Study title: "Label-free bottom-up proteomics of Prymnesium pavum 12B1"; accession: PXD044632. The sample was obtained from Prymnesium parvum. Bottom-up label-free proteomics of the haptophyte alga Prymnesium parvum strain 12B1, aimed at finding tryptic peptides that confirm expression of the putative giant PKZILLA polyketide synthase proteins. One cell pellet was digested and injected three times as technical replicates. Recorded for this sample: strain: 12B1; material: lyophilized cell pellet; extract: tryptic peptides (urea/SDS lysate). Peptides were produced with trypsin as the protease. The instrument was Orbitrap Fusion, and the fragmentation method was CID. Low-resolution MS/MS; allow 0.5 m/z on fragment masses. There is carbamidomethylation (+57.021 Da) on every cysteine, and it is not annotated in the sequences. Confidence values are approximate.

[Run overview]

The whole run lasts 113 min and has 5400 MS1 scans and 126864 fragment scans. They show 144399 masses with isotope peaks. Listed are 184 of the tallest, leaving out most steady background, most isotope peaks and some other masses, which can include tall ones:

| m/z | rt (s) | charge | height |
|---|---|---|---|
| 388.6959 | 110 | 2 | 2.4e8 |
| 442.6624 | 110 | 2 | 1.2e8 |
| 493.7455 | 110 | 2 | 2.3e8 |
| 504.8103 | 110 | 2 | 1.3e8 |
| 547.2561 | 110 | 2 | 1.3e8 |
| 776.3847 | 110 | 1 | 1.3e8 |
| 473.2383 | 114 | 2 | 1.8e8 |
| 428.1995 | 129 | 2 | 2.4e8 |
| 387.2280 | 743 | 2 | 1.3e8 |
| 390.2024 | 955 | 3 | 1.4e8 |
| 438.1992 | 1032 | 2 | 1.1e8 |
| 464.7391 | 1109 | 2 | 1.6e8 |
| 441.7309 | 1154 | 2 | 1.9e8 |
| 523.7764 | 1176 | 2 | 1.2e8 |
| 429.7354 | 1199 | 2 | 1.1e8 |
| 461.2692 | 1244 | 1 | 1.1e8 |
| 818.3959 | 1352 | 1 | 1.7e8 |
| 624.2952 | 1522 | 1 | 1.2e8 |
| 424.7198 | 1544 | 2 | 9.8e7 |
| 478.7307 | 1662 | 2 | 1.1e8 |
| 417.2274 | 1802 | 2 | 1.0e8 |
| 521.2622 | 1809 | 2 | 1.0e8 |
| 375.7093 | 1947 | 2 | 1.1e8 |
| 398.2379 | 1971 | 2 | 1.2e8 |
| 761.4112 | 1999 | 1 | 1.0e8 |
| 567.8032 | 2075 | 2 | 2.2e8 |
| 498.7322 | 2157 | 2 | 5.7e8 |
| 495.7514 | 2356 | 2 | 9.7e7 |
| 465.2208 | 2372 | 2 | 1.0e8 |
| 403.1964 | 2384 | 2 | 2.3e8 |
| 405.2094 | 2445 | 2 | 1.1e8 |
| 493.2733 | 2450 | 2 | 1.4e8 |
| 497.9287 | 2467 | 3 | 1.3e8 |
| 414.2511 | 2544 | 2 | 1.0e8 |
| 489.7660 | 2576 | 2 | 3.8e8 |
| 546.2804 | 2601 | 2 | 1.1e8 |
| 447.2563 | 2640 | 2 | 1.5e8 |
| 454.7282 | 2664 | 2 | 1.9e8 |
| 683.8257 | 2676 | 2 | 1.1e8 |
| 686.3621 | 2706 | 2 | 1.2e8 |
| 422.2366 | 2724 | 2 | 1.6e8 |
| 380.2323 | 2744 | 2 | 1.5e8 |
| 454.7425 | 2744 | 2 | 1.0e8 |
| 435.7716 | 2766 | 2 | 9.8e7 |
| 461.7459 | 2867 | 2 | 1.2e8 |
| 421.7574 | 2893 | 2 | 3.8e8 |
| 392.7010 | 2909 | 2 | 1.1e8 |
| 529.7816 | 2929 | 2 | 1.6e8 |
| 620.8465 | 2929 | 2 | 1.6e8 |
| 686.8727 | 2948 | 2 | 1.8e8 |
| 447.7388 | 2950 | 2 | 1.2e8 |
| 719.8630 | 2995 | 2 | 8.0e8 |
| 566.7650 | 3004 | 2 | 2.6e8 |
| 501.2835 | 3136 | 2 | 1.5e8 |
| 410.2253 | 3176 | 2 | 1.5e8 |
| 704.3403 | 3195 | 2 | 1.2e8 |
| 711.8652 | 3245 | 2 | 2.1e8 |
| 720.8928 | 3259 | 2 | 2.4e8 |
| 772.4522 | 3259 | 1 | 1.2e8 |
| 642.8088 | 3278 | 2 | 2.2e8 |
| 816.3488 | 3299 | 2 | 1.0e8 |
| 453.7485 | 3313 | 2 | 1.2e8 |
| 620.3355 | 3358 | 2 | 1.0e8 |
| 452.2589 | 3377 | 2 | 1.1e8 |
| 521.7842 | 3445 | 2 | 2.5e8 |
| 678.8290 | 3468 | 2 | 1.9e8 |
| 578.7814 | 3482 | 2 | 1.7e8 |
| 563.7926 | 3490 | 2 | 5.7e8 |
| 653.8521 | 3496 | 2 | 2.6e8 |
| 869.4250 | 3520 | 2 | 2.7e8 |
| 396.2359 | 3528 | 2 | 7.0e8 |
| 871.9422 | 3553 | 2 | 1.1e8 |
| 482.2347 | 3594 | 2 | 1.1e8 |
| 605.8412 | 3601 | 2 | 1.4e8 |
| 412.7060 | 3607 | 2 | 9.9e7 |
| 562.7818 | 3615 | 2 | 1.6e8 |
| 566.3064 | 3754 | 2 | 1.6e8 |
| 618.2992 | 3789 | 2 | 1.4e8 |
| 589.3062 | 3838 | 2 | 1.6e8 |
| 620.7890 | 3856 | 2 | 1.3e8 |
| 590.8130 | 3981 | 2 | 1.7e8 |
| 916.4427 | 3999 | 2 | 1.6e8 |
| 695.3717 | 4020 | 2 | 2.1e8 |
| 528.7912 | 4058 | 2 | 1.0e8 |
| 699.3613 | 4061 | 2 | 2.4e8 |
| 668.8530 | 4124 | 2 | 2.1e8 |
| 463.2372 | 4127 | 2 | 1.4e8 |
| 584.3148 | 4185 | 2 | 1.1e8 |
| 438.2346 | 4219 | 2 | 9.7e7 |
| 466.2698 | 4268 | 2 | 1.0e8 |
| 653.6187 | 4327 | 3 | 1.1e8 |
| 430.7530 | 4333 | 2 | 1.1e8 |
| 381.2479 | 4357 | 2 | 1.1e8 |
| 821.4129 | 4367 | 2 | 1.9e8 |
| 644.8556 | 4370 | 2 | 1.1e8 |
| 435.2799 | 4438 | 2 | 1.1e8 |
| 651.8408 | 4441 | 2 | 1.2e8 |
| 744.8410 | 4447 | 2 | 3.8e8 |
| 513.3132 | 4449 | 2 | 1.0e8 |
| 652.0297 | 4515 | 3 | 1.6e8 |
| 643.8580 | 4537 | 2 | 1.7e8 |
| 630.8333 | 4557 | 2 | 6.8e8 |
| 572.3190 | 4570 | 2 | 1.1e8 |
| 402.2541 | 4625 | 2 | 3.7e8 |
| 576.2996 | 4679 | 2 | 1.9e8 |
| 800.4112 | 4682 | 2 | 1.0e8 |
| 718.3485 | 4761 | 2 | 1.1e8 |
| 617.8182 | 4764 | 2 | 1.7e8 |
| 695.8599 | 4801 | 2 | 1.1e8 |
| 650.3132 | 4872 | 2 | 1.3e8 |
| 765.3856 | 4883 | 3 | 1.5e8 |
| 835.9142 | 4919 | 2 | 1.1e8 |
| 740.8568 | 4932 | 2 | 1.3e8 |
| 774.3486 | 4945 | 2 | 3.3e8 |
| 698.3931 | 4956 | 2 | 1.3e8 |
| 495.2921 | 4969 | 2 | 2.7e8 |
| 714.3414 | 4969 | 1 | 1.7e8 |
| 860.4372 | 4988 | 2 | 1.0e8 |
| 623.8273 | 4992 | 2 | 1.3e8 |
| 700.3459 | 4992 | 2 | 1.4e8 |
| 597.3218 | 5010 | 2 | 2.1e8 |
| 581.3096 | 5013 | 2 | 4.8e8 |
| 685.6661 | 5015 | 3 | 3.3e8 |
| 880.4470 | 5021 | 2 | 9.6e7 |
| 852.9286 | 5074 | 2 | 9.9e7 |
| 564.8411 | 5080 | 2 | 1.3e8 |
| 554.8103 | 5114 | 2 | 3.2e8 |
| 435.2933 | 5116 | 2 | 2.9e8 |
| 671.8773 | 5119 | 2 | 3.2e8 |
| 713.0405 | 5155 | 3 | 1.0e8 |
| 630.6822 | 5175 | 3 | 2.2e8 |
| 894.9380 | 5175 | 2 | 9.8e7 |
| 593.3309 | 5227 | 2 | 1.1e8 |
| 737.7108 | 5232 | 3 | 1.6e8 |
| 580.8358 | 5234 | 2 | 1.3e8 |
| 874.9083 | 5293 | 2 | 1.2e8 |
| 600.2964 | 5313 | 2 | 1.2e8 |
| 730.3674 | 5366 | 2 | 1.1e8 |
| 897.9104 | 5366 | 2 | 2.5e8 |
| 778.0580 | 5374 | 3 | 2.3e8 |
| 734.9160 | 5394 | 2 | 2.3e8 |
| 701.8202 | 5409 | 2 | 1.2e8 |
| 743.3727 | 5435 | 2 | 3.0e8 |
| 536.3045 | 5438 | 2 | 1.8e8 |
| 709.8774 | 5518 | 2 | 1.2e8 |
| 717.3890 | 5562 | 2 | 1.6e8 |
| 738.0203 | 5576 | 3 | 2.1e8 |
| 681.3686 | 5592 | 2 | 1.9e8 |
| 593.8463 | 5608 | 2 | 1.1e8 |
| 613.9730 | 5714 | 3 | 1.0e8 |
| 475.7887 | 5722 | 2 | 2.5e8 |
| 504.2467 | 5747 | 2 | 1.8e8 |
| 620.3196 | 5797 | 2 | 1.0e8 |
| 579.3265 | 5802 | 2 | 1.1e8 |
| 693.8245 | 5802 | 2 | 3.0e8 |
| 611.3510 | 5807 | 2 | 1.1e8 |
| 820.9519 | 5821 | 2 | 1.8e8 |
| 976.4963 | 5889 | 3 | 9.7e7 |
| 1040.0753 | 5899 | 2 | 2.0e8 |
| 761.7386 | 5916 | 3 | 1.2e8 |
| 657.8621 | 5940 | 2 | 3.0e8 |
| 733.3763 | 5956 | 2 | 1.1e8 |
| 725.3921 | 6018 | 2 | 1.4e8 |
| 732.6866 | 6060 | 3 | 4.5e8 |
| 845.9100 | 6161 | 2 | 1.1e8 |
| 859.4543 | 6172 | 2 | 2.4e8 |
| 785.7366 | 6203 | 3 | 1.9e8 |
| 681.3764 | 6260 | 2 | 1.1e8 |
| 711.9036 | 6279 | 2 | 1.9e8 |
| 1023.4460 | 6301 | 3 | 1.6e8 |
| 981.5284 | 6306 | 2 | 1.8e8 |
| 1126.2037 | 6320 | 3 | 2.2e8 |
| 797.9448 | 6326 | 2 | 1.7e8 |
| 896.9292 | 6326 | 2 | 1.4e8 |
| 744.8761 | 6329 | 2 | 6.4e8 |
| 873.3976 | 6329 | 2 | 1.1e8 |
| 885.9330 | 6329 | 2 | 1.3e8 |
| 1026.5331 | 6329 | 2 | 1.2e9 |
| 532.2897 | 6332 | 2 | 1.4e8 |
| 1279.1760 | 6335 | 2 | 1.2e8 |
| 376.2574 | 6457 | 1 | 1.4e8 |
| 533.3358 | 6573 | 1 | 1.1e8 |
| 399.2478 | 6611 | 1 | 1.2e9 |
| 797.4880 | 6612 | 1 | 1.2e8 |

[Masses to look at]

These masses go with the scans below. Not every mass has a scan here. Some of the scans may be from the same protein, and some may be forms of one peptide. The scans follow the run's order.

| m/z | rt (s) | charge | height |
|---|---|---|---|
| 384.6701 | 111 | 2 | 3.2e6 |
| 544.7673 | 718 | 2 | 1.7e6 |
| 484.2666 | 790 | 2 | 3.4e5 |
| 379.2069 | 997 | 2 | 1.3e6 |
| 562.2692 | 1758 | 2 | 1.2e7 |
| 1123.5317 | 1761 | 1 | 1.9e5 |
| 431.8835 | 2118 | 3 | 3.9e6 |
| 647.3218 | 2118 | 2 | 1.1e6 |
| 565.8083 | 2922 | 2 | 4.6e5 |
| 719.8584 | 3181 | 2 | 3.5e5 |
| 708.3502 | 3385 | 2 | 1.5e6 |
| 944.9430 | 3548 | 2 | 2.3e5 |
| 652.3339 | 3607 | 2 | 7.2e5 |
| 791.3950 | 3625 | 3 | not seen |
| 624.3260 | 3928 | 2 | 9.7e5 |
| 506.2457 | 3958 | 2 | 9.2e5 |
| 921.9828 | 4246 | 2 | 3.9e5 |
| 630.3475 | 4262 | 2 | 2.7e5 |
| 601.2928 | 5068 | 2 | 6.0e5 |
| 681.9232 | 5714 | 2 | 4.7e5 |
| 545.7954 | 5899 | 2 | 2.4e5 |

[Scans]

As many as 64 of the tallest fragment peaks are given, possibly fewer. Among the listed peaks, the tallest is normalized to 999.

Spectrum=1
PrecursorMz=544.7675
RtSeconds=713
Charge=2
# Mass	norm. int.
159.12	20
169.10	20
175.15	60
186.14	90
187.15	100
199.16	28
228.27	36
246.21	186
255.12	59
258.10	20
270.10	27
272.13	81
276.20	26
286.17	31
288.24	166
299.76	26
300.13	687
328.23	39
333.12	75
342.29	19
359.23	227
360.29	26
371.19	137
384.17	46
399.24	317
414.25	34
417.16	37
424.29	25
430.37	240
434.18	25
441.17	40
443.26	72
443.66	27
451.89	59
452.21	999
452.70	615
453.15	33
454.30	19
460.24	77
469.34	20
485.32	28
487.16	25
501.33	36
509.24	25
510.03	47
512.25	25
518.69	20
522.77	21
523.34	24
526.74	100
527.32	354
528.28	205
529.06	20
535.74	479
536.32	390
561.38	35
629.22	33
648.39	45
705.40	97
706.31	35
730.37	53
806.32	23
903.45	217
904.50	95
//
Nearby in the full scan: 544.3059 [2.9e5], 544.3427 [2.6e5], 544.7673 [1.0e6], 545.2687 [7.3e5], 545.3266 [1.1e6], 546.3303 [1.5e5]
Fragment annotation: 169.10 b2-NH3+, 175.15 y1+, 186.14 b2+, 255.12 a3+, 272.13 y5-H2O++, 342.29 y3-NH3+, 359.23 y3+, 360.29 y3+ 13C, 384.17 b4+, 424.29 b5-NH3+, 441.17 b5+, 452.21 y9++, 460.24 y4+, 509.24 y10++, 528.28 b6+, 535.74 precursor-H2O++, 561.38 y5+, 629.22 b7+, 648.39 y6+, 705.40 y7+, 706.31 y7+ 13C, 730.37 b8+, 903.45 y9+, 904.50 y9+ 13C
Ranked matches:
* ANPTGSTTPSR [0.99]

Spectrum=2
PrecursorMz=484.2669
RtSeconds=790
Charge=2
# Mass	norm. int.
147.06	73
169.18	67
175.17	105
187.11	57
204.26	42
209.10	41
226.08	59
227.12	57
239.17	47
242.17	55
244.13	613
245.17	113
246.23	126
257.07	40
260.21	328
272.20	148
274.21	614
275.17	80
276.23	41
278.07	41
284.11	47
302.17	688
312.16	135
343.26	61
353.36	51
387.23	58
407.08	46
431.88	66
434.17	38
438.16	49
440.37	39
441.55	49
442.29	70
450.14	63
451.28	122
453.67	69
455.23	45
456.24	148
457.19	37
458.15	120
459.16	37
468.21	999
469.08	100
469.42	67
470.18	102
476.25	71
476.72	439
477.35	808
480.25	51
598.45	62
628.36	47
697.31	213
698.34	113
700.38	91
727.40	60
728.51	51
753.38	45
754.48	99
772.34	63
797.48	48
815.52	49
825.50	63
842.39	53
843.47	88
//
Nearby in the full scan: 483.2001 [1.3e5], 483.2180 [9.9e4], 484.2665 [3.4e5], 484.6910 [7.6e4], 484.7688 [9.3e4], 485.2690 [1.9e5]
Fragment annotation: nothing assigned
Ranked matches: none found

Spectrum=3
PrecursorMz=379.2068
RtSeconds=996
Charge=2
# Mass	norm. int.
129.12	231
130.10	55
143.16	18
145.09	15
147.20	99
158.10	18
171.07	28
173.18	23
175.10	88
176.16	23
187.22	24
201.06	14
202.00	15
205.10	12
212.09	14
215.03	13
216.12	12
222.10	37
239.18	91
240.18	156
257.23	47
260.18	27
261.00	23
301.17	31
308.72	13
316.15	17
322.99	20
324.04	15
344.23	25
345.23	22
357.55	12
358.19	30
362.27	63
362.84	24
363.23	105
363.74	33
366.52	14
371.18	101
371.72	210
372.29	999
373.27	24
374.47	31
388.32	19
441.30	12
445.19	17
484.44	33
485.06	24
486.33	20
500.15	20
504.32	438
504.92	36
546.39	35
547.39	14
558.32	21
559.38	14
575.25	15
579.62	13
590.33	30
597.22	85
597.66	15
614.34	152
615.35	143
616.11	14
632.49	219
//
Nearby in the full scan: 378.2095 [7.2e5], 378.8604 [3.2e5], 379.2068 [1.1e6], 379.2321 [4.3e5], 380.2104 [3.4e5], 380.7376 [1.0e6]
Fragment annotation: nothing assigned
Ranked matches: unassigned

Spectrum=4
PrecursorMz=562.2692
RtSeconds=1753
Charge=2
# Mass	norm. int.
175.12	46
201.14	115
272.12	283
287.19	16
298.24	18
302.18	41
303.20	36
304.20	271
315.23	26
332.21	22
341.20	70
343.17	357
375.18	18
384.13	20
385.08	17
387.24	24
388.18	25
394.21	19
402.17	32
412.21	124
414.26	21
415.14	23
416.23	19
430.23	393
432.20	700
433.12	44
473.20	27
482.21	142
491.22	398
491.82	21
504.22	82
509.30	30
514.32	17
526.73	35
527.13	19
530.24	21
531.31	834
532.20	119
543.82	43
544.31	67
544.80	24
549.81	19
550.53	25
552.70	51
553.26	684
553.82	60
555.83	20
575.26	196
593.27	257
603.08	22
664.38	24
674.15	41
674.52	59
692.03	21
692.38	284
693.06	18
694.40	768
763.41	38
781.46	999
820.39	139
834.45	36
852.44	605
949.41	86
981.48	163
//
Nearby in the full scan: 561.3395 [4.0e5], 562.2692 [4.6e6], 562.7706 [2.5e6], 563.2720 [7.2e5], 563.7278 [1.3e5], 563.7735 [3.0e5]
Fragment annotation: 175.12 y1+, 272.12 b3+, 304.20 y2+, 315.23 a4+, 343.17 b4+, 402.17 a5+, 412.21 b5-H2O+, 414.26 y3-H2O+, 415.14 y3-NH3+, 430.23 b5+, 432.20 y3+, 433.12 y3+ 13C, 482.21 y8-H2O++, 491.22 y8++, 526.73 y9++, 531.31 y4+, 532.20 y4+ 13C, 553.26 precursor-H2O++, 575.26 b6-H2O+, 593.27 b6+, 664.38 a7+, 692.38 b7+, 694.40 y5+, 763.41 y6-H2O+, 781.46 y6+, 820.39 b8+, 834.45 y7-H2O+, 852.44 y7+, 949.41 b9+, 981.48 y8+
Ranked matches:
* AAEASYVQER [0.99]

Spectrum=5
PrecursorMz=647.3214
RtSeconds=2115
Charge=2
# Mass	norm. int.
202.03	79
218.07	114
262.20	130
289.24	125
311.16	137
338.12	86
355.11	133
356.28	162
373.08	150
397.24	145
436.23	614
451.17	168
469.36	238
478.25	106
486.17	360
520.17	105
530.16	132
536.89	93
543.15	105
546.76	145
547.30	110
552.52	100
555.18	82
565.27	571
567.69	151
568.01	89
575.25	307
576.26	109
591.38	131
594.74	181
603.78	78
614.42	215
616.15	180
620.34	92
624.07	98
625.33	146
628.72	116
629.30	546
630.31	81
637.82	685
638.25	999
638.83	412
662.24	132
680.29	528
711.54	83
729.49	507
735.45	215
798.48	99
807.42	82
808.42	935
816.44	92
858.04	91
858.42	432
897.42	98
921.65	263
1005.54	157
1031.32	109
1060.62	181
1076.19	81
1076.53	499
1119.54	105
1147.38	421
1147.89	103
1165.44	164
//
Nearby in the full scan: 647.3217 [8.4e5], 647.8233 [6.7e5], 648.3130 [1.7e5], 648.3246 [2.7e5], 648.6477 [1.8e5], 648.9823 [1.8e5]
Fragment annotation: 202.03 b3+, 218.07 y2+, 289.24 y3+, 355.11 b5-H2O+, 373.08 b5+, 436.23 y4+, 486.17 b6+, 546.76 y10++, 565.27 y5+, 575.25 y11++, 603.78 y12++, 614.42 b7+, 638.25 precursor-H2O++, 680.29 y6+, 729.49 b8+, 808.42 y7+, 858.42 b9+, 921.65 y8+, 1005.54 b10+, 1076.53 b11+, 1147.38 b12+
Ranked matches:
* SGGGNIKDEFAAK [0.99]

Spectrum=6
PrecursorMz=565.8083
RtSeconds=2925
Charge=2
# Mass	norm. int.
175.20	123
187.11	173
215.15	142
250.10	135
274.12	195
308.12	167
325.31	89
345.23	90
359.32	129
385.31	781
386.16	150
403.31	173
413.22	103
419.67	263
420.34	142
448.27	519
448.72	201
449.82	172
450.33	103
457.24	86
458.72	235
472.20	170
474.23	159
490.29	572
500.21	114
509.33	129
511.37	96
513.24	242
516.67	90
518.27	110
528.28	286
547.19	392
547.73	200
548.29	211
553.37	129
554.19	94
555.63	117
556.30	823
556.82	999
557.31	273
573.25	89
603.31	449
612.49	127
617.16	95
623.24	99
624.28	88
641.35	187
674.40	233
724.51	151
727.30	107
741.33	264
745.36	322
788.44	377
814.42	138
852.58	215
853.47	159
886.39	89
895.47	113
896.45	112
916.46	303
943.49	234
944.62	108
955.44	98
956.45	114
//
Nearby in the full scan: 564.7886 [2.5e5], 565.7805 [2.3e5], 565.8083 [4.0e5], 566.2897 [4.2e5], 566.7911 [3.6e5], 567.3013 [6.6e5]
Fragment annotation: 175.20 y1+, 187.11 a2+, 215.15 b2+, 274.12 y2+, 403.31 y3+, 457.24 b4+, 458.72 y8++, 490.29 y4+, 509.33 y9++, 528.28 b5+, 556.82 precursor-H2O++, 603.31 y5+, 641.35 b6+, 674.40 y6+, 788.44 y7+, 916.46 y8+, 956.45 b9+
Ranked matches:
* LTQNALSEVR [0.99]

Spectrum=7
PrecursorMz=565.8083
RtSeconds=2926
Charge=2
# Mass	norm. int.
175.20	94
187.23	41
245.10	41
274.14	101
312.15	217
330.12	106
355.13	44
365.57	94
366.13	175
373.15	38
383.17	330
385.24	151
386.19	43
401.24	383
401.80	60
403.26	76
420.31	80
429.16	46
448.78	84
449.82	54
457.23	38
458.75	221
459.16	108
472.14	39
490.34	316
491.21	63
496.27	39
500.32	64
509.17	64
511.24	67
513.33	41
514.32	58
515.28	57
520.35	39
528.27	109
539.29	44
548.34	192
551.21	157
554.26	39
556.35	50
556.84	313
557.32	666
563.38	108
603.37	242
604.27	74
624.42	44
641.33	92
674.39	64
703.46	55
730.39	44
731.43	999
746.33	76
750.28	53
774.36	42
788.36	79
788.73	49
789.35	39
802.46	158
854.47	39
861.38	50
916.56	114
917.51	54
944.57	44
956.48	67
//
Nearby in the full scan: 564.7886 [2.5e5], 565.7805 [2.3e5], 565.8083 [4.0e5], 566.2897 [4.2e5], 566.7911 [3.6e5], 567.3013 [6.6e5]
The same precursor as scan 6 and at about the same time. The peaks in common include scan 6's y2+, y3+, y4+, y5+, y6+, y7+, y8+ and y8++.
Fragment annotation: 175.20 y1+, 187.23 a2+, 274.14 y2+, 385.24 y3-H2O+, 403.26 y3+, 457.23 b4+, 458.75 y8++, 490.34 y4+, 491.21 y4+ 13C, 511.24 b5-NH3+, 528.27 b5+, 556.84 precursor-H2O++, 603.37 y5+, 604.27 y5+ 13C, 624.42 b6-NH3+, 641.33 b6+, 674.39 y6+, 788.36 y7+, 916.56 y8+, 917.51 y8+ 13C, 956.48 b9+
Ranked matches:
* LTQNALSEVR [0.99]

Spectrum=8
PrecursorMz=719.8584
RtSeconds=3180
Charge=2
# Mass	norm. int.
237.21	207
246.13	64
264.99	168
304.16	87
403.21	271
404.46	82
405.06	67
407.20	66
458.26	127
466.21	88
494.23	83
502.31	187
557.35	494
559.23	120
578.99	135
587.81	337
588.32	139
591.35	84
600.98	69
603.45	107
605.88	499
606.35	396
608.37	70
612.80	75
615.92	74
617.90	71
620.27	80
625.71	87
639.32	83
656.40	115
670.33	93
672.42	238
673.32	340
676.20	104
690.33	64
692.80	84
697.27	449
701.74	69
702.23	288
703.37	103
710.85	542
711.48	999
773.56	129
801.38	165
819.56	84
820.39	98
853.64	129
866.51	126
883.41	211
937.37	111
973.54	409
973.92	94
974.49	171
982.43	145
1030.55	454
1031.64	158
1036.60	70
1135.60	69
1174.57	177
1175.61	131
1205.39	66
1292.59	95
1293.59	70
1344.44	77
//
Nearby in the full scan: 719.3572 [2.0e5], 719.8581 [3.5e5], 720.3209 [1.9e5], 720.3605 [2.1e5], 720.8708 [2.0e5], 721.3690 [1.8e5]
Fragment annotation: 304.16 y2+, 405.06 b4-H2O+, 466.21 a5+, 494.23 b5+, 557.35 y11++, 591.35 b6+, 605.88 y12++, 676.20 y6+, 710.85 precursor-H2O++, 1030.55 b11-H2O+, 1031.64 b11-H2O+ 13C, 1135.60 b12+
Ranked matches:
* DLPPAPTAPSTSER [0.70]
* another sequence or form [0.30]

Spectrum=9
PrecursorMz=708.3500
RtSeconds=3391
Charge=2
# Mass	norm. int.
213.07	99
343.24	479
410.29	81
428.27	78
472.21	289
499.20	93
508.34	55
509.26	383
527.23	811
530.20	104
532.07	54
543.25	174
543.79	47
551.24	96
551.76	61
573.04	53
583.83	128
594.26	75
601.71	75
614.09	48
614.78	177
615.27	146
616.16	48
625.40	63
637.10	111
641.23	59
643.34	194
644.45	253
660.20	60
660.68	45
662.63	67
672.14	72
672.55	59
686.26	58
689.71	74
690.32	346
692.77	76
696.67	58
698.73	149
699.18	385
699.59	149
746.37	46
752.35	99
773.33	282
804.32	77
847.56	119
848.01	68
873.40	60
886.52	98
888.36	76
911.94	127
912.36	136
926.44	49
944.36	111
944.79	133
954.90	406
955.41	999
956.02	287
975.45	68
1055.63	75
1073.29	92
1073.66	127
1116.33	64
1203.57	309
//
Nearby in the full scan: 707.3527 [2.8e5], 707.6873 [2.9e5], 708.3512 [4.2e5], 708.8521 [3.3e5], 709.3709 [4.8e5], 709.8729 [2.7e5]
Fragment annotation: 213.07 b2+, 343.24 y3+, 472.21 y4+, 530.20 b5+, 543.25 y5+, 625.40 b6-H2O+, 643.34 b6+, 644.45 y6+, 699.18 precursor-H2O++, 773.33 y7+, 873.40 b8+, 886.52 y8+, 926.44 b9-H2O+, 944.36 b9+, 1055.63 b10-H2O+, 1073.66 b10+, 1203.57 y11+
Ranked matches:
* LVSDDIETAEPAR [0.99]

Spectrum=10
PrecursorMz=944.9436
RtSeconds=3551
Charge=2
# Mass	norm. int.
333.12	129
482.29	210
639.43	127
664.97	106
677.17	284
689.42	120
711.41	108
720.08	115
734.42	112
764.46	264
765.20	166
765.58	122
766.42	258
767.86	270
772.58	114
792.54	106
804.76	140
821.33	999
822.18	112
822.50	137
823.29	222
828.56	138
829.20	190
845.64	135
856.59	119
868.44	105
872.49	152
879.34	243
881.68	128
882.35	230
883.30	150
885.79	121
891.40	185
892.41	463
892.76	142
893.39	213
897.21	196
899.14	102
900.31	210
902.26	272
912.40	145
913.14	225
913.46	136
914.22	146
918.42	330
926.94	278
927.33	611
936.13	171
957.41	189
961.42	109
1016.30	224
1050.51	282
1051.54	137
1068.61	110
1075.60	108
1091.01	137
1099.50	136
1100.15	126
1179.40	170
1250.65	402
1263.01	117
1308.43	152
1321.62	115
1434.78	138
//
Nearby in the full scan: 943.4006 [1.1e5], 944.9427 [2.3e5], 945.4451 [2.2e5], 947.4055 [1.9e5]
Fragment annotation: 333.12 y3+, 482.29 y11++, 639.43 b6+, 677.17 y7+, 764.46 y8+, 766.42 y17++, 821.33 y9+, 822.18 y9+ 13C, 892.41 y10+, 936.13 precursor-H2O++, 1050.51 y12+, 1051.54 y12+ 13C, 1068.61 b11+, 1179.40 y13+, 1250.65 y14+, 1321.62 y15+, 1434.78 y16+
Ranked matches:
* EVEPLAAESAAGSSDAATGR [0.99]

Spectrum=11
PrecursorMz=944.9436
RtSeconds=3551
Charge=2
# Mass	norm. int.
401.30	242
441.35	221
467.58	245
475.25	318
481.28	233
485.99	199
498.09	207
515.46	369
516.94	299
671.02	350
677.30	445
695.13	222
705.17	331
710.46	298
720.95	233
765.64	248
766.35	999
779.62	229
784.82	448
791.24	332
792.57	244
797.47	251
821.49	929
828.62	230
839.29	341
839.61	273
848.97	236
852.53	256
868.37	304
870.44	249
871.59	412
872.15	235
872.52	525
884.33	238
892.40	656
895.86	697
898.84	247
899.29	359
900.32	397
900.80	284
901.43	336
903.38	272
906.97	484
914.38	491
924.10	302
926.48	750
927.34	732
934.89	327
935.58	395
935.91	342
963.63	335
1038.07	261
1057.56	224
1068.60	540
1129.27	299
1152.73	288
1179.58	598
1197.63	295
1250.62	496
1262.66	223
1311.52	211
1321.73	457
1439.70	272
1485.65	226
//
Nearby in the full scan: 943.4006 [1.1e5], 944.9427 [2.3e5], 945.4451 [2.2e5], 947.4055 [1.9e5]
Same precursor as scan 10 and at about the same time. Recurring here: that scan's b11+, y7+, y9+, y10+, y13+, y14+, y15+ and y17++.
Fragment annotation: 475.25 y5+, 516.94 y12-H2O++, 677.30 y7+, 710.46 b7+, 766.35 y17++, 821.49 y9+, 839.29 b8+, 892.40 y10+, 926.48 b9+, 935.91 precursor-H2O++, 963.63 y11+, 1068.60 b11+, 1179.58 y13+, 1250.62 y14+, 1321.73 y15+, 1485.65 b16+
Ranked matches:
* EVEPLAAESAAGSSDAATGR [0.99]

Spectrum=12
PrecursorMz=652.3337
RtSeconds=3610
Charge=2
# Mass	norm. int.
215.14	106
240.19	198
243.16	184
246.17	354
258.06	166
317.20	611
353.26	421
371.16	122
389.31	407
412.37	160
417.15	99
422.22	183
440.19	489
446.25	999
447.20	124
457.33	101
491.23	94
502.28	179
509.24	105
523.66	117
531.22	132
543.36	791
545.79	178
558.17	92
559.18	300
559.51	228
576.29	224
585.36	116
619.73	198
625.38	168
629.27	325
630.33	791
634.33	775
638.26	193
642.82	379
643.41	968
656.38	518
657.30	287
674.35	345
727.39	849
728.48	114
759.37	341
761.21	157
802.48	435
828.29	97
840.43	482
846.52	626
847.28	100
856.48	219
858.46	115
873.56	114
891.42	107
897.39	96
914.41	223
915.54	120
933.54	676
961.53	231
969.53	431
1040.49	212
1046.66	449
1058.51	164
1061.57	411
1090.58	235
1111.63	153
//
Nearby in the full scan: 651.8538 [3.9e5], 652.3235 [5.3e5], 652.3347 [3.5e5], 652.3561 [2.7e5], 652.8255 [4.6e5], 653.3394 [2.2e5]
Fragment annotation: 215.14 a2+, 243.16 b2+, 446.25 y4+, 447.20 y4+ 13C, 502.28 b5+, 531.22 y10++, 543.36 y5+, 630.33 b6+, 643.41 precursor-H2O++, 674.35 y6+, 802.48 y7+, 840.43 b8-H2O+, 856.48 y8-NH3+, 858.46 b8+, 873.56 y8+, 1061.57 y10+, 1111.63 b11-H2O+
Ranked matches:
* LESTAQMPTGLR [0.99]

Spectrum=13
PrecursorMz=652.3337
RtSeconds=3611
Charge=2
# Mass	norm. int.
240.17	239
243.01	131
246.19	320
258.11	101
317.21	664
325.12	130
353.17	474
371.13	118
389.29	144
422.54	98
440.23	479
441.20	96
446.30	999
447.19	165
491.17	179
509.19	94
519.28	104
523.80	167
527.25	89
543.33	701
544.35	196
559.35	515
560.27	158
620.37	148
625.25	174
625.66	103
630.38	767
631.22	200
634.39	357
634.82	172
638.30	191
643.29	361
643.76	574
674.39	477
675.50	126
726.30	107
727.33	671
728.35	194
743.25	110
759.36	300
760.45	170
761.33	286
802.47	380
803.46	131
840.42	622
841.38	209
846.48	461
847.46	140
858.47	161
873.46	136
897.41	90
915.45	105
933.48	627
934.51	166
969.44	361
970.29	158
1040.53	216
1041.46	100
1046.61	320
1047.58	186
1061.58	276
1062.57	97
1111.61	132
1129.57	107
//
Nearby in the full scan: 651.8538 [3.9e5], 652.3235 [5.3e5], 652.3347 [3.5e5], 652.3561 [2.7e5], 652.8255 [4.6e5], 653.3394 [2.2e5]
The same precursor as scan 12 and at about the same time. Shared peaks include scan 12's b6+, b8+, y4+, y5+, y6+, y7+, y8+ and y10+.
Fragment annotation: 446.30 y4+, 447.19 y4+ 13C, 543.33 y5+, 544.35 y5+ 13C, 630.38 b6+, 631.22 b6+ 13C, 643.29 precursor-H2O++, 674.39 y6+, 675.50 y6+ 13C, 761.33 b7+, 802.47 y7+, 803.46 y7+ 13C, 840.42 b8-H2O+, 858.47 b8+, 873.46 y8+, 1061.58 y10+, 1062.57 y10+ 13C, 1111.61 b11-H2O+, 1129.57 b11+
Ranked matches:
* LESTAQMPTGLR [0.99]

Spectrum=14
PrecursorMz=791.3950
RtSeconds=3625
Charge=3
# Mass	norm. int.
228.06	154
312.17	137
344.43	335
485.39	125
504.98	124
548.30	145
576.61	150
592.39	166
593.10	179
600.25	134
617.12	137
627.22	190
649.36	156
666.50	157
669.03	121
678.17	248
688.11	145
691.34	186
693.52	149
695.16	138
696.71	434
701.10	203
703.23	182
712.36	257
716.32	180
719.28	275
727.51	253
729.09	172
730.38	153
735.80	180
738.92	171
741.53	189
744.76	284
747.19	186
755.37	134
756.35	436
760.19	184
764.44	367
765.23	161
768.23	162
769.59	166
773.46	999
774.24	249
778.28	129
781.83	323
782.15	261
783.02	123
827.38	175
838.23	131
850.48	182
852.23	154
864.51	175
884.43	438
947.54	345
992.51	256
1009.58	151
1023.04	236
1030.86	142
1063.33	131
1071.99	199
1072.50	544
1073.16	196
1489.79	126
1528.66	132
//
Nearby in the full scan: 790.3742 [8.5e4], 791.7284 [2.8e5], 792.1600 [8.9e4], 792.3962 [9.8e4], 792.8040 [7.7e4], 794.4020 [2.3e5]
Fragment annotation: 627.22 y6+, 691.34 y14++, 735.80 b15-H2O++, 744.76 b15++, 756.35 y7+, 764.44 b16-H2O++, 773.46 b16++, 827.38 y8+, 852.23 y17++, 864.51 b18-H2O++, 884.43 y9+, 992.51 b10+ or y20++, 1063.33 b11+
Ranked matches:
* SDGEPSPPKPAPQSLGAEGAQVPR [0.90]

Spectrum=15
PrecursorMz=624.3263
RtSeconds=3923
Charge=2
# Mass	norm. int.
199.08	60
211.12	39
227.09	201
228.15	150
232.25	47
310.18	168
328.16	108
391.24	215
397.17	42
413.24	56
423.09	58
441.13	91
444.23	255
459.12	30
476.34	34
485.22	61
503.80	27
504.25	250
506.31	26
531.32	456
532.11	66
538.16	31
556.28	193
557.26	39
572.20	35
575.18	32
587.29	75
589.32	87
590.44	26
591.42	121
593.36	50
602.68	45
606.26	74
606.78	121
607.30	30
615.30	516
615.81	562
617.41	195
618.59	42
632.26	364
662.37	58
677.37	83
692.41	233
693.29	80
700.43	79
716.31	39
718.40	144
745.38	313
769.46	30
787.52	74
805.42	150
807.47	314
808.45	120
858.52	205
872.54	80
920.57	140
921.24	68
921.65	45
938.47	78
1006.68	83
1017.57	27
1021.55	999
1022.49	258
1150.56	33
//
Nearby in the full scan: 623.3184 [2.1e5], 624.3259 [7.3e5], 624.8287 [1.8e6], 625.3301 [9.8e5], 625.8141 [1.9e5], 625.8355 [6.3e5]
Fragment annotation: 199.08 a2+, 227.09 b2+, 310.18 y2+ or b3-H2O+, 328.16 b3+, 413.24 a4+, 441.13 b4+, 476.34 y4-H2O+, 556.28 b5+, 557.26 b5+ 13C, 591.42 y5+, 615.81 precursor-H2O++, 692.41 y6+, 693.29 y6+ 13C, 807.47 y7+, 808.45 y7+ 13C, 920.57 y8+, 938.47 b9+, 1021.55 y9+, 1022.49 y9+ 13C, 1150.56 y10+
Ranked matches:
* PETLDTPAIYK [0.99]

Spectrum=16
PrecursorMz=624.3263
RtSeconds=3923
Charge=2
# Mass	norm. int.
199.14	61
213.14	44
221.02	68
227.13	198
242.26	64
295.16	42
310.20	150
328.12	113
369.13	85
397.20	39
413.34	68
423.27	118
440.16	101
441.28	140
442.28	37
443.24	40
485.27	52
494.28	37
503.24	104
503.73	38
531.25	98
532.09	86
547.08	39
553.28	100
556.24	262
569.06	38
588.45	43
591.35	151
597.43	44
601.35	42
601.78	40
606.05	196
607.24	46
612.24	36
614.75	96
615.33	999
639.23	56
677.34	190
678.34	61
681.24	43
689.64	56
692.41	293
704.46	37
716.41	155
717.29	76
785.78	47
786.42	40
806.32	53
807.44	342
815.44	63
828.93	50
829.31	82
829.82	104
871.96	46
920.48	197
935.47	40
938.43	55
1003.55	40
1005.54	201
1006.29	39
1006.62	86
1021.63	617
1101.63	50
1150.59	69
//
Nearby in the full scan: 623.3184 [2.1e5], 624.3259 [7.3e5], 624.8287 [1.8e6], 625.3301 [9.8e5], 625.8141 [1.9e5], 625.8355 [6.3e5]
The same precursor as scan 15 and at about the same time. The peaks in common include scan 15's b5+, b9+, y5+, y6+, y7+, y8+, y9+ and y10+.
Fragment annotation: 199.14 a2+, 227.13 b2+, 310.20 y2+ or b3-H2O+, 328.12 b3+, 413.34 a4+, 423.27 y3+ or b4-H2O+, 441.28 b4+, 442.28 b4+ 13C, 494.28 y4+, 556.24 b5+, 591.35 y5+, 615.33 precursor-H2O++, 639.23 b6-H2O+, 692.41 y6+, 807.44 y7+, 920.48 y8+, 938.43 b9+, 1003.55 y9-H2O+, 1021.63 y9+, 1101.63 b10+, 1150.59 y10+
Ranked matches:
* PETLDTPAIYK [0.99]

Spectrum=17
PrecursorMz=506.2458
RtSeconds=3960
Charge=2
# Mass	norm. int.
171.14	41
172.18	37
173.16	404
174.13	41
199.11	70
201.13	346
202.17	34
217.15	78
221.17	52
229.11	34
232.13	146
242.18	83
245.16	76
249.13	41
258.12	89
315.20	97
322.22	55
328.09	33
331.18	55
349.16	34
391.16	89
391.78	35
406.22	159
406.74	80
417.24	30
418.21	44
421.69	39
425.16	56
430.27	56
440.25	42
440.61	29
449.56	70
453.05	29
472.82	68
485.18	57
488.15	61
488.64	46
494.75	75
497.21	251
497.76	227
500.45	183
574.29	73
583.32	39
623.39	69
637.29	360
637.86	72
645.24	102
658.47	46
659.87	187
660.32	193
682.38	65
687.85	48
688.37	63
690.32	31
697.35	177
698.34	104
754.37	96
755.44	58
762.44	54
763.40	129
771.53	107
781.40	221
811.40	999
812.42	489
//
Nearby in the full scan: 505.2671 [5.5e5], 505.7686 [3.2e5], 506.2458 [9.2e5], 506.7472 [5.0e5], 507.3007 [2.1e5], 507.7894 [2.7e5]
Fragment annotation: 173.16 a2+, 201.13 b2+, 258.12 b3+, 315.20 b4+, 322.22 y2+, 406.22 y7++, 485.18 y3+, 497.21 precursor-H2O++, 583.32 y4-NH3+, 690.32 b7+, 697.35 y5+, 698.34 y5+ 13C, 754.37 y6+, 755.44 y6+ 13C, 811.40 y7+, 812.42 y7+ 13C
Ranked matches:
* SLGGPDYFR [0.98]

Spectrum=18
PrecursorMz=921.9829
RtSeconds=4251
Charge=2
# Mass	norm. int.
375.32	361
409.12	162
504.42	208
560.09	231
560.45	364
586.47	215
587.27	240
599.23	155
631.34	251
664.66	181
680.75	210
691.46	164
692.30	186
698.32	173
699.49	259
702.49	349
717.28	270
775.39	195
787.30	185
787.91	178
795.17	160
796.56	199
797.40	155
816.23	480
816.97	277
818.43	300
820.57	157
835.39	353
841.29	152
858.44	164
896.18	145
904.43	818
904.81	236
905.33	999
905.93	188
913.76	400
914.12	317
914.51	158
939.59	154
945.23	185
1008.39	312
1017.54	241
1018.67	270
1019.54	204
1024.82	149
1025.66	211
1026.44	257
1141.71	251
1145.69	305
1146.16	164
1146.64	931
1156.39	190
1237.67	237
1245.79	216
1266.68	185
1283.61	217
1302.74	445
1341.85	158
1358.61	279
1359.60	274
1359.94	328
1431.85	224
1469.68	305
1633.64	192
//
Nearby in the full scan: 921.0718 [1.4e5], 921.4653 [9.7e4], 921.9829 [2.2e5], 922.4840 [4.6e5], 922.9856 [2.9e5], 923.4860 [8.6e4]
Fragment annotation: 375.32 y3+, 560.45 y5+, 599.23 b8+, 631.34 y6+, 698.32 b9+, 702.49 y7+, 816.23 y18++, 904.43 y9+, 939.59 b11+, 1017.54 y10+, 1026.44 b12+, 1141.71 b13+, 1145.69 y11+, 1266.68 b15-NH3+, 1283.61 b15+, 1358.61 y14+, 1359.60 y14+ 13C
Ranked matches:
* VLGGSAGGVQLSDAAGQTVR [0.99]

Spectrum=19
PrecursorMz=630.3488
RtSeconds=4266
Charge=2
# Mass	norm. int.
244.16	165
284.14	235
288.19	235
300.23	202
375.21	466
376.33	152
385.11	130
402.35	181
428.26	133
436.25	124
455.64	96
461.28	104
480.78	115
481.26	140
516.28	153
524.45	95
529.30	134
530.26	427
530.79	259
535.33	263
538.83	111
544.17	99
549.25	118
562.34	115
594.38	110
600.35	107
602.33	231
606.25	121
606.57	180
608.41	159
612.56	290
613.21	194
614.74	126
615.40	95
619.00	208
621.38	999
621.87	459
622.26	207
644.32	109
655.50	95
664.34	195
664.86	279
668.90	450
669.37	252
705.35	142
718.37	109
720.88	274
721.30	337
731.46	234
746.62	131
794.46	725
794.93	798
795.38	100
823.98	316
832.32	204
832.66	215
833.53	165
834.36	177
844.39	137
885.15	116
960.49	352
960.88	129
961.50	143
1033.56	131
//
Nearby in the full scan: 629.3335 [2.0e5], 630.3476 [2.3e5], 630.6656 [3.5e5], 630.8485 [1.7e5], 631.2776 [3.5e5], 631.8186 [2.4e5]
Fragment annotation: 288.19 y2+, 300.23 b3+, 375.21 y3+, 376.33 y3+ 13C, 428.26 b4+, 480.78 y8++, 529.30 b5+, 530.26 y9++, 602.33 y5+, 621.38 precursor-H2O++, 731.46 y6+, 832.32 y7+, 960.49 y8+
Ranked matches:
* SLVQTENLSLR [0.99]

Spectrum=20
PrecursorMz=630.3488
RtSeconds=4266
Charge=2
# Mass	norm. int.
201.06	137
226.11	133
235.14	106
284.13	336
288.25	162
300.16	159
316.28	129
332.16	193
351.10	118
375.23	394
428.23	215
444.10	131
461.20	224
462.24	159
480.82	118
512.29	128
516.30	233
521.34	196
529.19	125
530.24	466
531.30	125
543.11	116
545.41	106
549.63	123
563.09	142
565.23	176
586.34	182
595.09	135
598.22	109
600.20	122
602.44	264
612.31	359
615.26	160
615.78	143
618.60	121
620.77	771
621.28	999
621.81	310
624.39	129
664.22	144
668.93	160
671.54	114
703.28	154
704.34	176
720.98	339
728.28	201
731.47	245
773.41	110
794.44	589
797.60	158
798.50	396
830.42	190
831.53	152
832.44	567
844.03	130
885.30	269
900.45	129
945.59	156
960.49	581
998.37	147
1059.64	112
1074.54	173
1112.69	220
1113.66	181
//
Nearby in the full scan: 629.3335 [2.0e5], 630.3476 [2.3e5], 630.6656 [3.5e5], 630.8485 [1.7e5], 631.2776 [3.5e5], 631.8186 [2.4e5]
The same precursor as scan 19 and at about the same time. Shared peaks include that scan's y2+, y3+, y5+, y6+, y7+, y8+, y8++ and y9++.
Fragment annotation: 201.06 b2+, 288.25 y2+, 300.16 b3+, 375.23 y3+, 428.23 b4+, 480.82 y8++, 512.29 b5-NH3+, 529.19 b5+, 530.24 y9++, 602.44 y5+, 621.28 precursor-H2O++, 731.47 y6+, 832.44 y7+, 960.49 y8+, 1059.64 y9+
Ranked matches:
* SLVQTENLSLR [0.99]

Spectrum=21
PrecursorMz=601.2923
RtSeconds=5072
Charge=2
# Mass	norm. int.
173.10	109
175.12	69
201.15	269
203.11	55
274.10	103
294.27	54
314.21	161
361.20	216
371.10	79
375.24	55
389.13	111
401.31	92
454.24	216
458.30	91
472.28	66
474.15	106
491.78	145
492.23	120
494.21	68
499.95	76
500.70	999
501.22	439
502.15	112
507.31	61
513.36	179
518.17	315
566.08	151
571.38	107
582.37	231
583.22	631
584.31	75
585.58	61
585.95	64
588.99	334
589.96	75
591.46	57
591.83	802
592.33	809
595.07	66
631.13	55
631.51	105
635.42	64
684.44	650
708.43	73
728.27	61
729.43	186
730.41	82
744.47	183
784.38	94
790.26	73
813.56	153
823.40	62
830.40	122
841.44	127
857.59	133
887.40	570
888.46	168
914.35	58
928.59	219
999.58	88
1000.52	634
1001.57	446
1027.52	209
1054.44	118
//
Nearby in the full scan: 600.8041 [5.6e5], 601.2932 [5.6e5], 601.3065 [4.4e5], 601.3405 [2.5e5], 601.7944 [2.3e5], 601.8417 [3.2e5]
Fragment annotation: 203.11 b2+, 274.10 b3+, 361.20 y2+, 371.10 b4-H2O+, 389.13 b4+, 500.70 y8++, 518.17 b5+, 592.33 precursor-H2O++, 684.44 y5+, 728.27 b7+, 813.56 y6+, 823.40 b8-H2O+, 841.44 b8+, 928.59 y7+, 999.58 y8+, 1027.52 b9+
Ranked matches:
* SDADEPLLWR [0.99]

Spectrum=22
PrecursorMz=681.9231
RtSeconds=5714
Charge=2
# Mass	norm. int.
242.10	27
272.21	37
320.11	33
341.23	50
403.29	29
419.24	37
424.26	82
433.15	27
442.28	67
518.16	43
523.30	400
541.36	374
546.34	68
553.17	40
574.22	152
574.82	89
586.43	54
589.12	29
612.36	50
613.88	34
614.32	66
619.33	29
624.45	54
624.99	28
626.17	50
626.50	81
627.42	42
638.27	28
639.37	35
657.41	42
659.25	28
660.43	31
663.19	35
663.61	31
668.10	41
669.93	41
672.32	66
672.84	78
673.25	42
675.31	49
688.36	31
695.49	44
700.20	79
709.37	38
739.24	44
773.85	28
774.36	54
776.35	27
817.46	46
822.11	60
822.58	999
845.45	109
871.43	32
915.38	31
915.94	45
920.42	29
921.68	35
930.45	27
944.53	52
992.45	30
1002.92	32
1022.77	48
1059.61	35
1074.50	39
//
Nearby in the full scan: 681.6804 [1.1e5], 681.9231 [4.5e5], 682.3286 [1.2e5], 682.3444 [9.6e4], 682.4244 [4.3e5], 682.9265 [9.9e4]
Fragment annotation: 242.10 b3+, 341.23 b4+, 424.26 b5-H2O+, 442.28 b5+, 523.30 b6-H2O+, 541.36 b6+, 612.36 y5+, 822.58 y7+, 921.68 y8+
Ranked matches:
* AAVVTVPLPVLQR [0.99]

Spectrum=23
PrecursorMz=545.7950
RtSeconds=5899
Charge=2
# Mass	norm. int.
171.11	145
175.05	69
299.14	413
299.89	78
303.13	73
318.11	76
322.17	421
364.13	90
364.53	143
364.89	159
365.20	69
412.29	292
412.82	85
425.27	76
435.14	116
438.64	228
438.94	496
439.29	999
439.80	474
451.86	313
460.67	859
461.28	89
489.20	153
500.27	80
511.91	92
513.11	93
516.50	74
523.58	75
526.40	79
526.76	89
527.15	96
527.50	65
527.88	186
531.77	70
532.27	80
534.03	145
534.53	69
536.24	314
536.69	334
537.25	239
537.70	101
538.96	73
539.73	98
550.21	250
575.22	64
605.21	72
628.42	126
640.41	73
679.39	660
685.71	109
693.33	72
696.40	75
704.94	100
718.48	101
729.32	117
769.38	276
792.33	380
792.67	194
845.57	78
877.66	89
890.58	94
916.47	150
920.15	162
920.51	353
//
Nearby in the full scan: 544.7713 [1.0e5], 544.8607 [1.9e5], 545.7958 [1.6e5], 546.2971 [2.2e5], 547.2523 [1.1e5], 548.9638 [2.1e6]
Fragment annotation: 171.11 b2+, 175.05 y1+, 299.14 b3+, 322.17 y2+, 412.29 b4+, 435.14 y3+, 460.67 y7++, 532.27 y4-H2O+, 536.69 precursor-H2O++, 550.21 y4+, 679.39 y5+, 769.38 b7+, 792.33 y6+, 916.47 b8+, 920.51 y7+
Ranked matches:
* AVQLEDLFR [0.99]

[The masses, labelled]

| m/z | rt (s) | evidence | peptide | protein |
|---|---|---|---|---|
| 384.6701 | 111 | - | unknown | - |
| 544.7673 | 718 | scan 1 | ANPTGSTTPSR | Uncharacterized protein (A0AB34JPD4) |
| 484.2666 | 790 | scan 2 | unknown | - |
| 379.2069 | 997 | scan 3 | unknown | - |
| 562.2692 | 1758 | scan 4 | AAEASYVQER | Clathrin light chain (A0AB34IZU8) |
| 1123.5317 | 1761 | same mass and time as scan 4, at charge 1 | AAEASYVQER | Clathrin light chain (A0AB34IZU8) |
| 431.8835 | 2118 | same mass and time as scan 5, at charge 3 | SGGGNIKDEFAAK | Peptidyl-prolyl cis-trans isomerase (A0AB34ILJ8) |
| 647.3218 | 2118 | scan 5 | SGGGNIKDEFAAK | Peptidyl-prolyl cis-trans isomerase (A0AB34ILJ8) |
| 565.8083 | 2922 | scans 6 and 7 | LTQNALSEVR | Splicing factor Cactin (A0AB34JG14) |
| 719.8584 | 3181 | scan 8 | DLPPAPTAPSTSER (uncertain) | FAD dependent oxidoreductase domain-containing protein (A0AB34JLK5), if the peptide is right |
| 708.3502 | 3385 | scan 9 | LVSDDIETAEPAR | Pre-mRNA-splicing factor ISY1 homolog (A0AB34JFD9) |
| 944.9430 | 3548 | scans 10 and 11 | EVEPLAAESAAGSSDAATGR | Splicing factor Cactin (A0AB34JG14) |
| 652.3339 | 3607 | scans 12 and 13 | LESTAQMPTGLR | FAD dependent oxidoreductase domain-containing protein (A0AB34JLK5) |
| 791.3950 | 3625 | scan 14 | SDGEPSPPKPAPQSLGAEGAQVPR | Uncharacterized protein (A0AB34JS99) |
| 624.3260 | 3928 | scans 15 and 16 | PETLDTPAIYK | Uncharacterized protein (A0AB34JPD4) |
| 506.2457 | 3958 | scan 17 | SLGGPDYFR | Pre-mRNA-splicing factor ISY1 homolog (A0AB34JFD9) |
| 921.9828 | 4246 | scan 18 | VLGGSAGGVQLSDAAGQTVR | Amine oxidase (A0AB34KCT6) |
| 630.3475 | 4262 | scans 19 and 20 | SLVQTENLSLR | Uncharacterized protein (A0AB34JS99) |
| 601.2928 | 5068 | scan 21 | SDADEPLLWR | FAD dependent oxidoreductase domain-containing protein (A0AB34JLK5) |
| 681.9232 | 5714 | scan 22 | AAVVTVPLPVLQR | Amine oxidase (A0AB34KCT6) |
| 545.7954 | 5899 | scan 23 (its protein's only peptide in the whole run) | AVQLEDLFR | Sulfotransferase domain-containing protein (A0AB34ICM2) (rests on one peptide) |

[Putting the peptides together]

- Scans 1, 15 and 16: 2 peptides of Uncharacterized protein (AB1Y20_017562, A0AB34JPD4). These scans cover residues 21-42 of its 71 residues.
- Scans 6, 7, 10 and 11: 2 peptides of Splicing factor Cactin (AB1Y20_023201, A0AB34JG14). These scans cover residues 259-268 and 365-384 of its 633 residues.
- Scans 9 and 17: 2 peptides of Pre-mRNA-splicing factor ISY1 homolog (AB1Y20_022986, A0AB34JFD9). These scans cover residues 94-102 and 259-271 of its 276 residues.
- Scans 12, 13 and 21: 2 peptides of FAD dependent oxidoreductase domain-containing protein (AB1Y20_021284, A0AB34JLK5). These scans cover residues 126-137 and 630-639 of its 760 residues. Scan 8 may belong here too.
- Scans 14, 19 and 20: 2 peptides of Uncharacterized protein (AB1Y20_018587, A0AB34JS99). These scans cover residues 134-157 and 159-169 of its 529 residues.
- Scans 18 and 22: 2 peptides of Amine oxidase (AB1Y20_001243, A0AB34KCT6). These scans cover residues 234-253 and 256-268 of its 464 residues.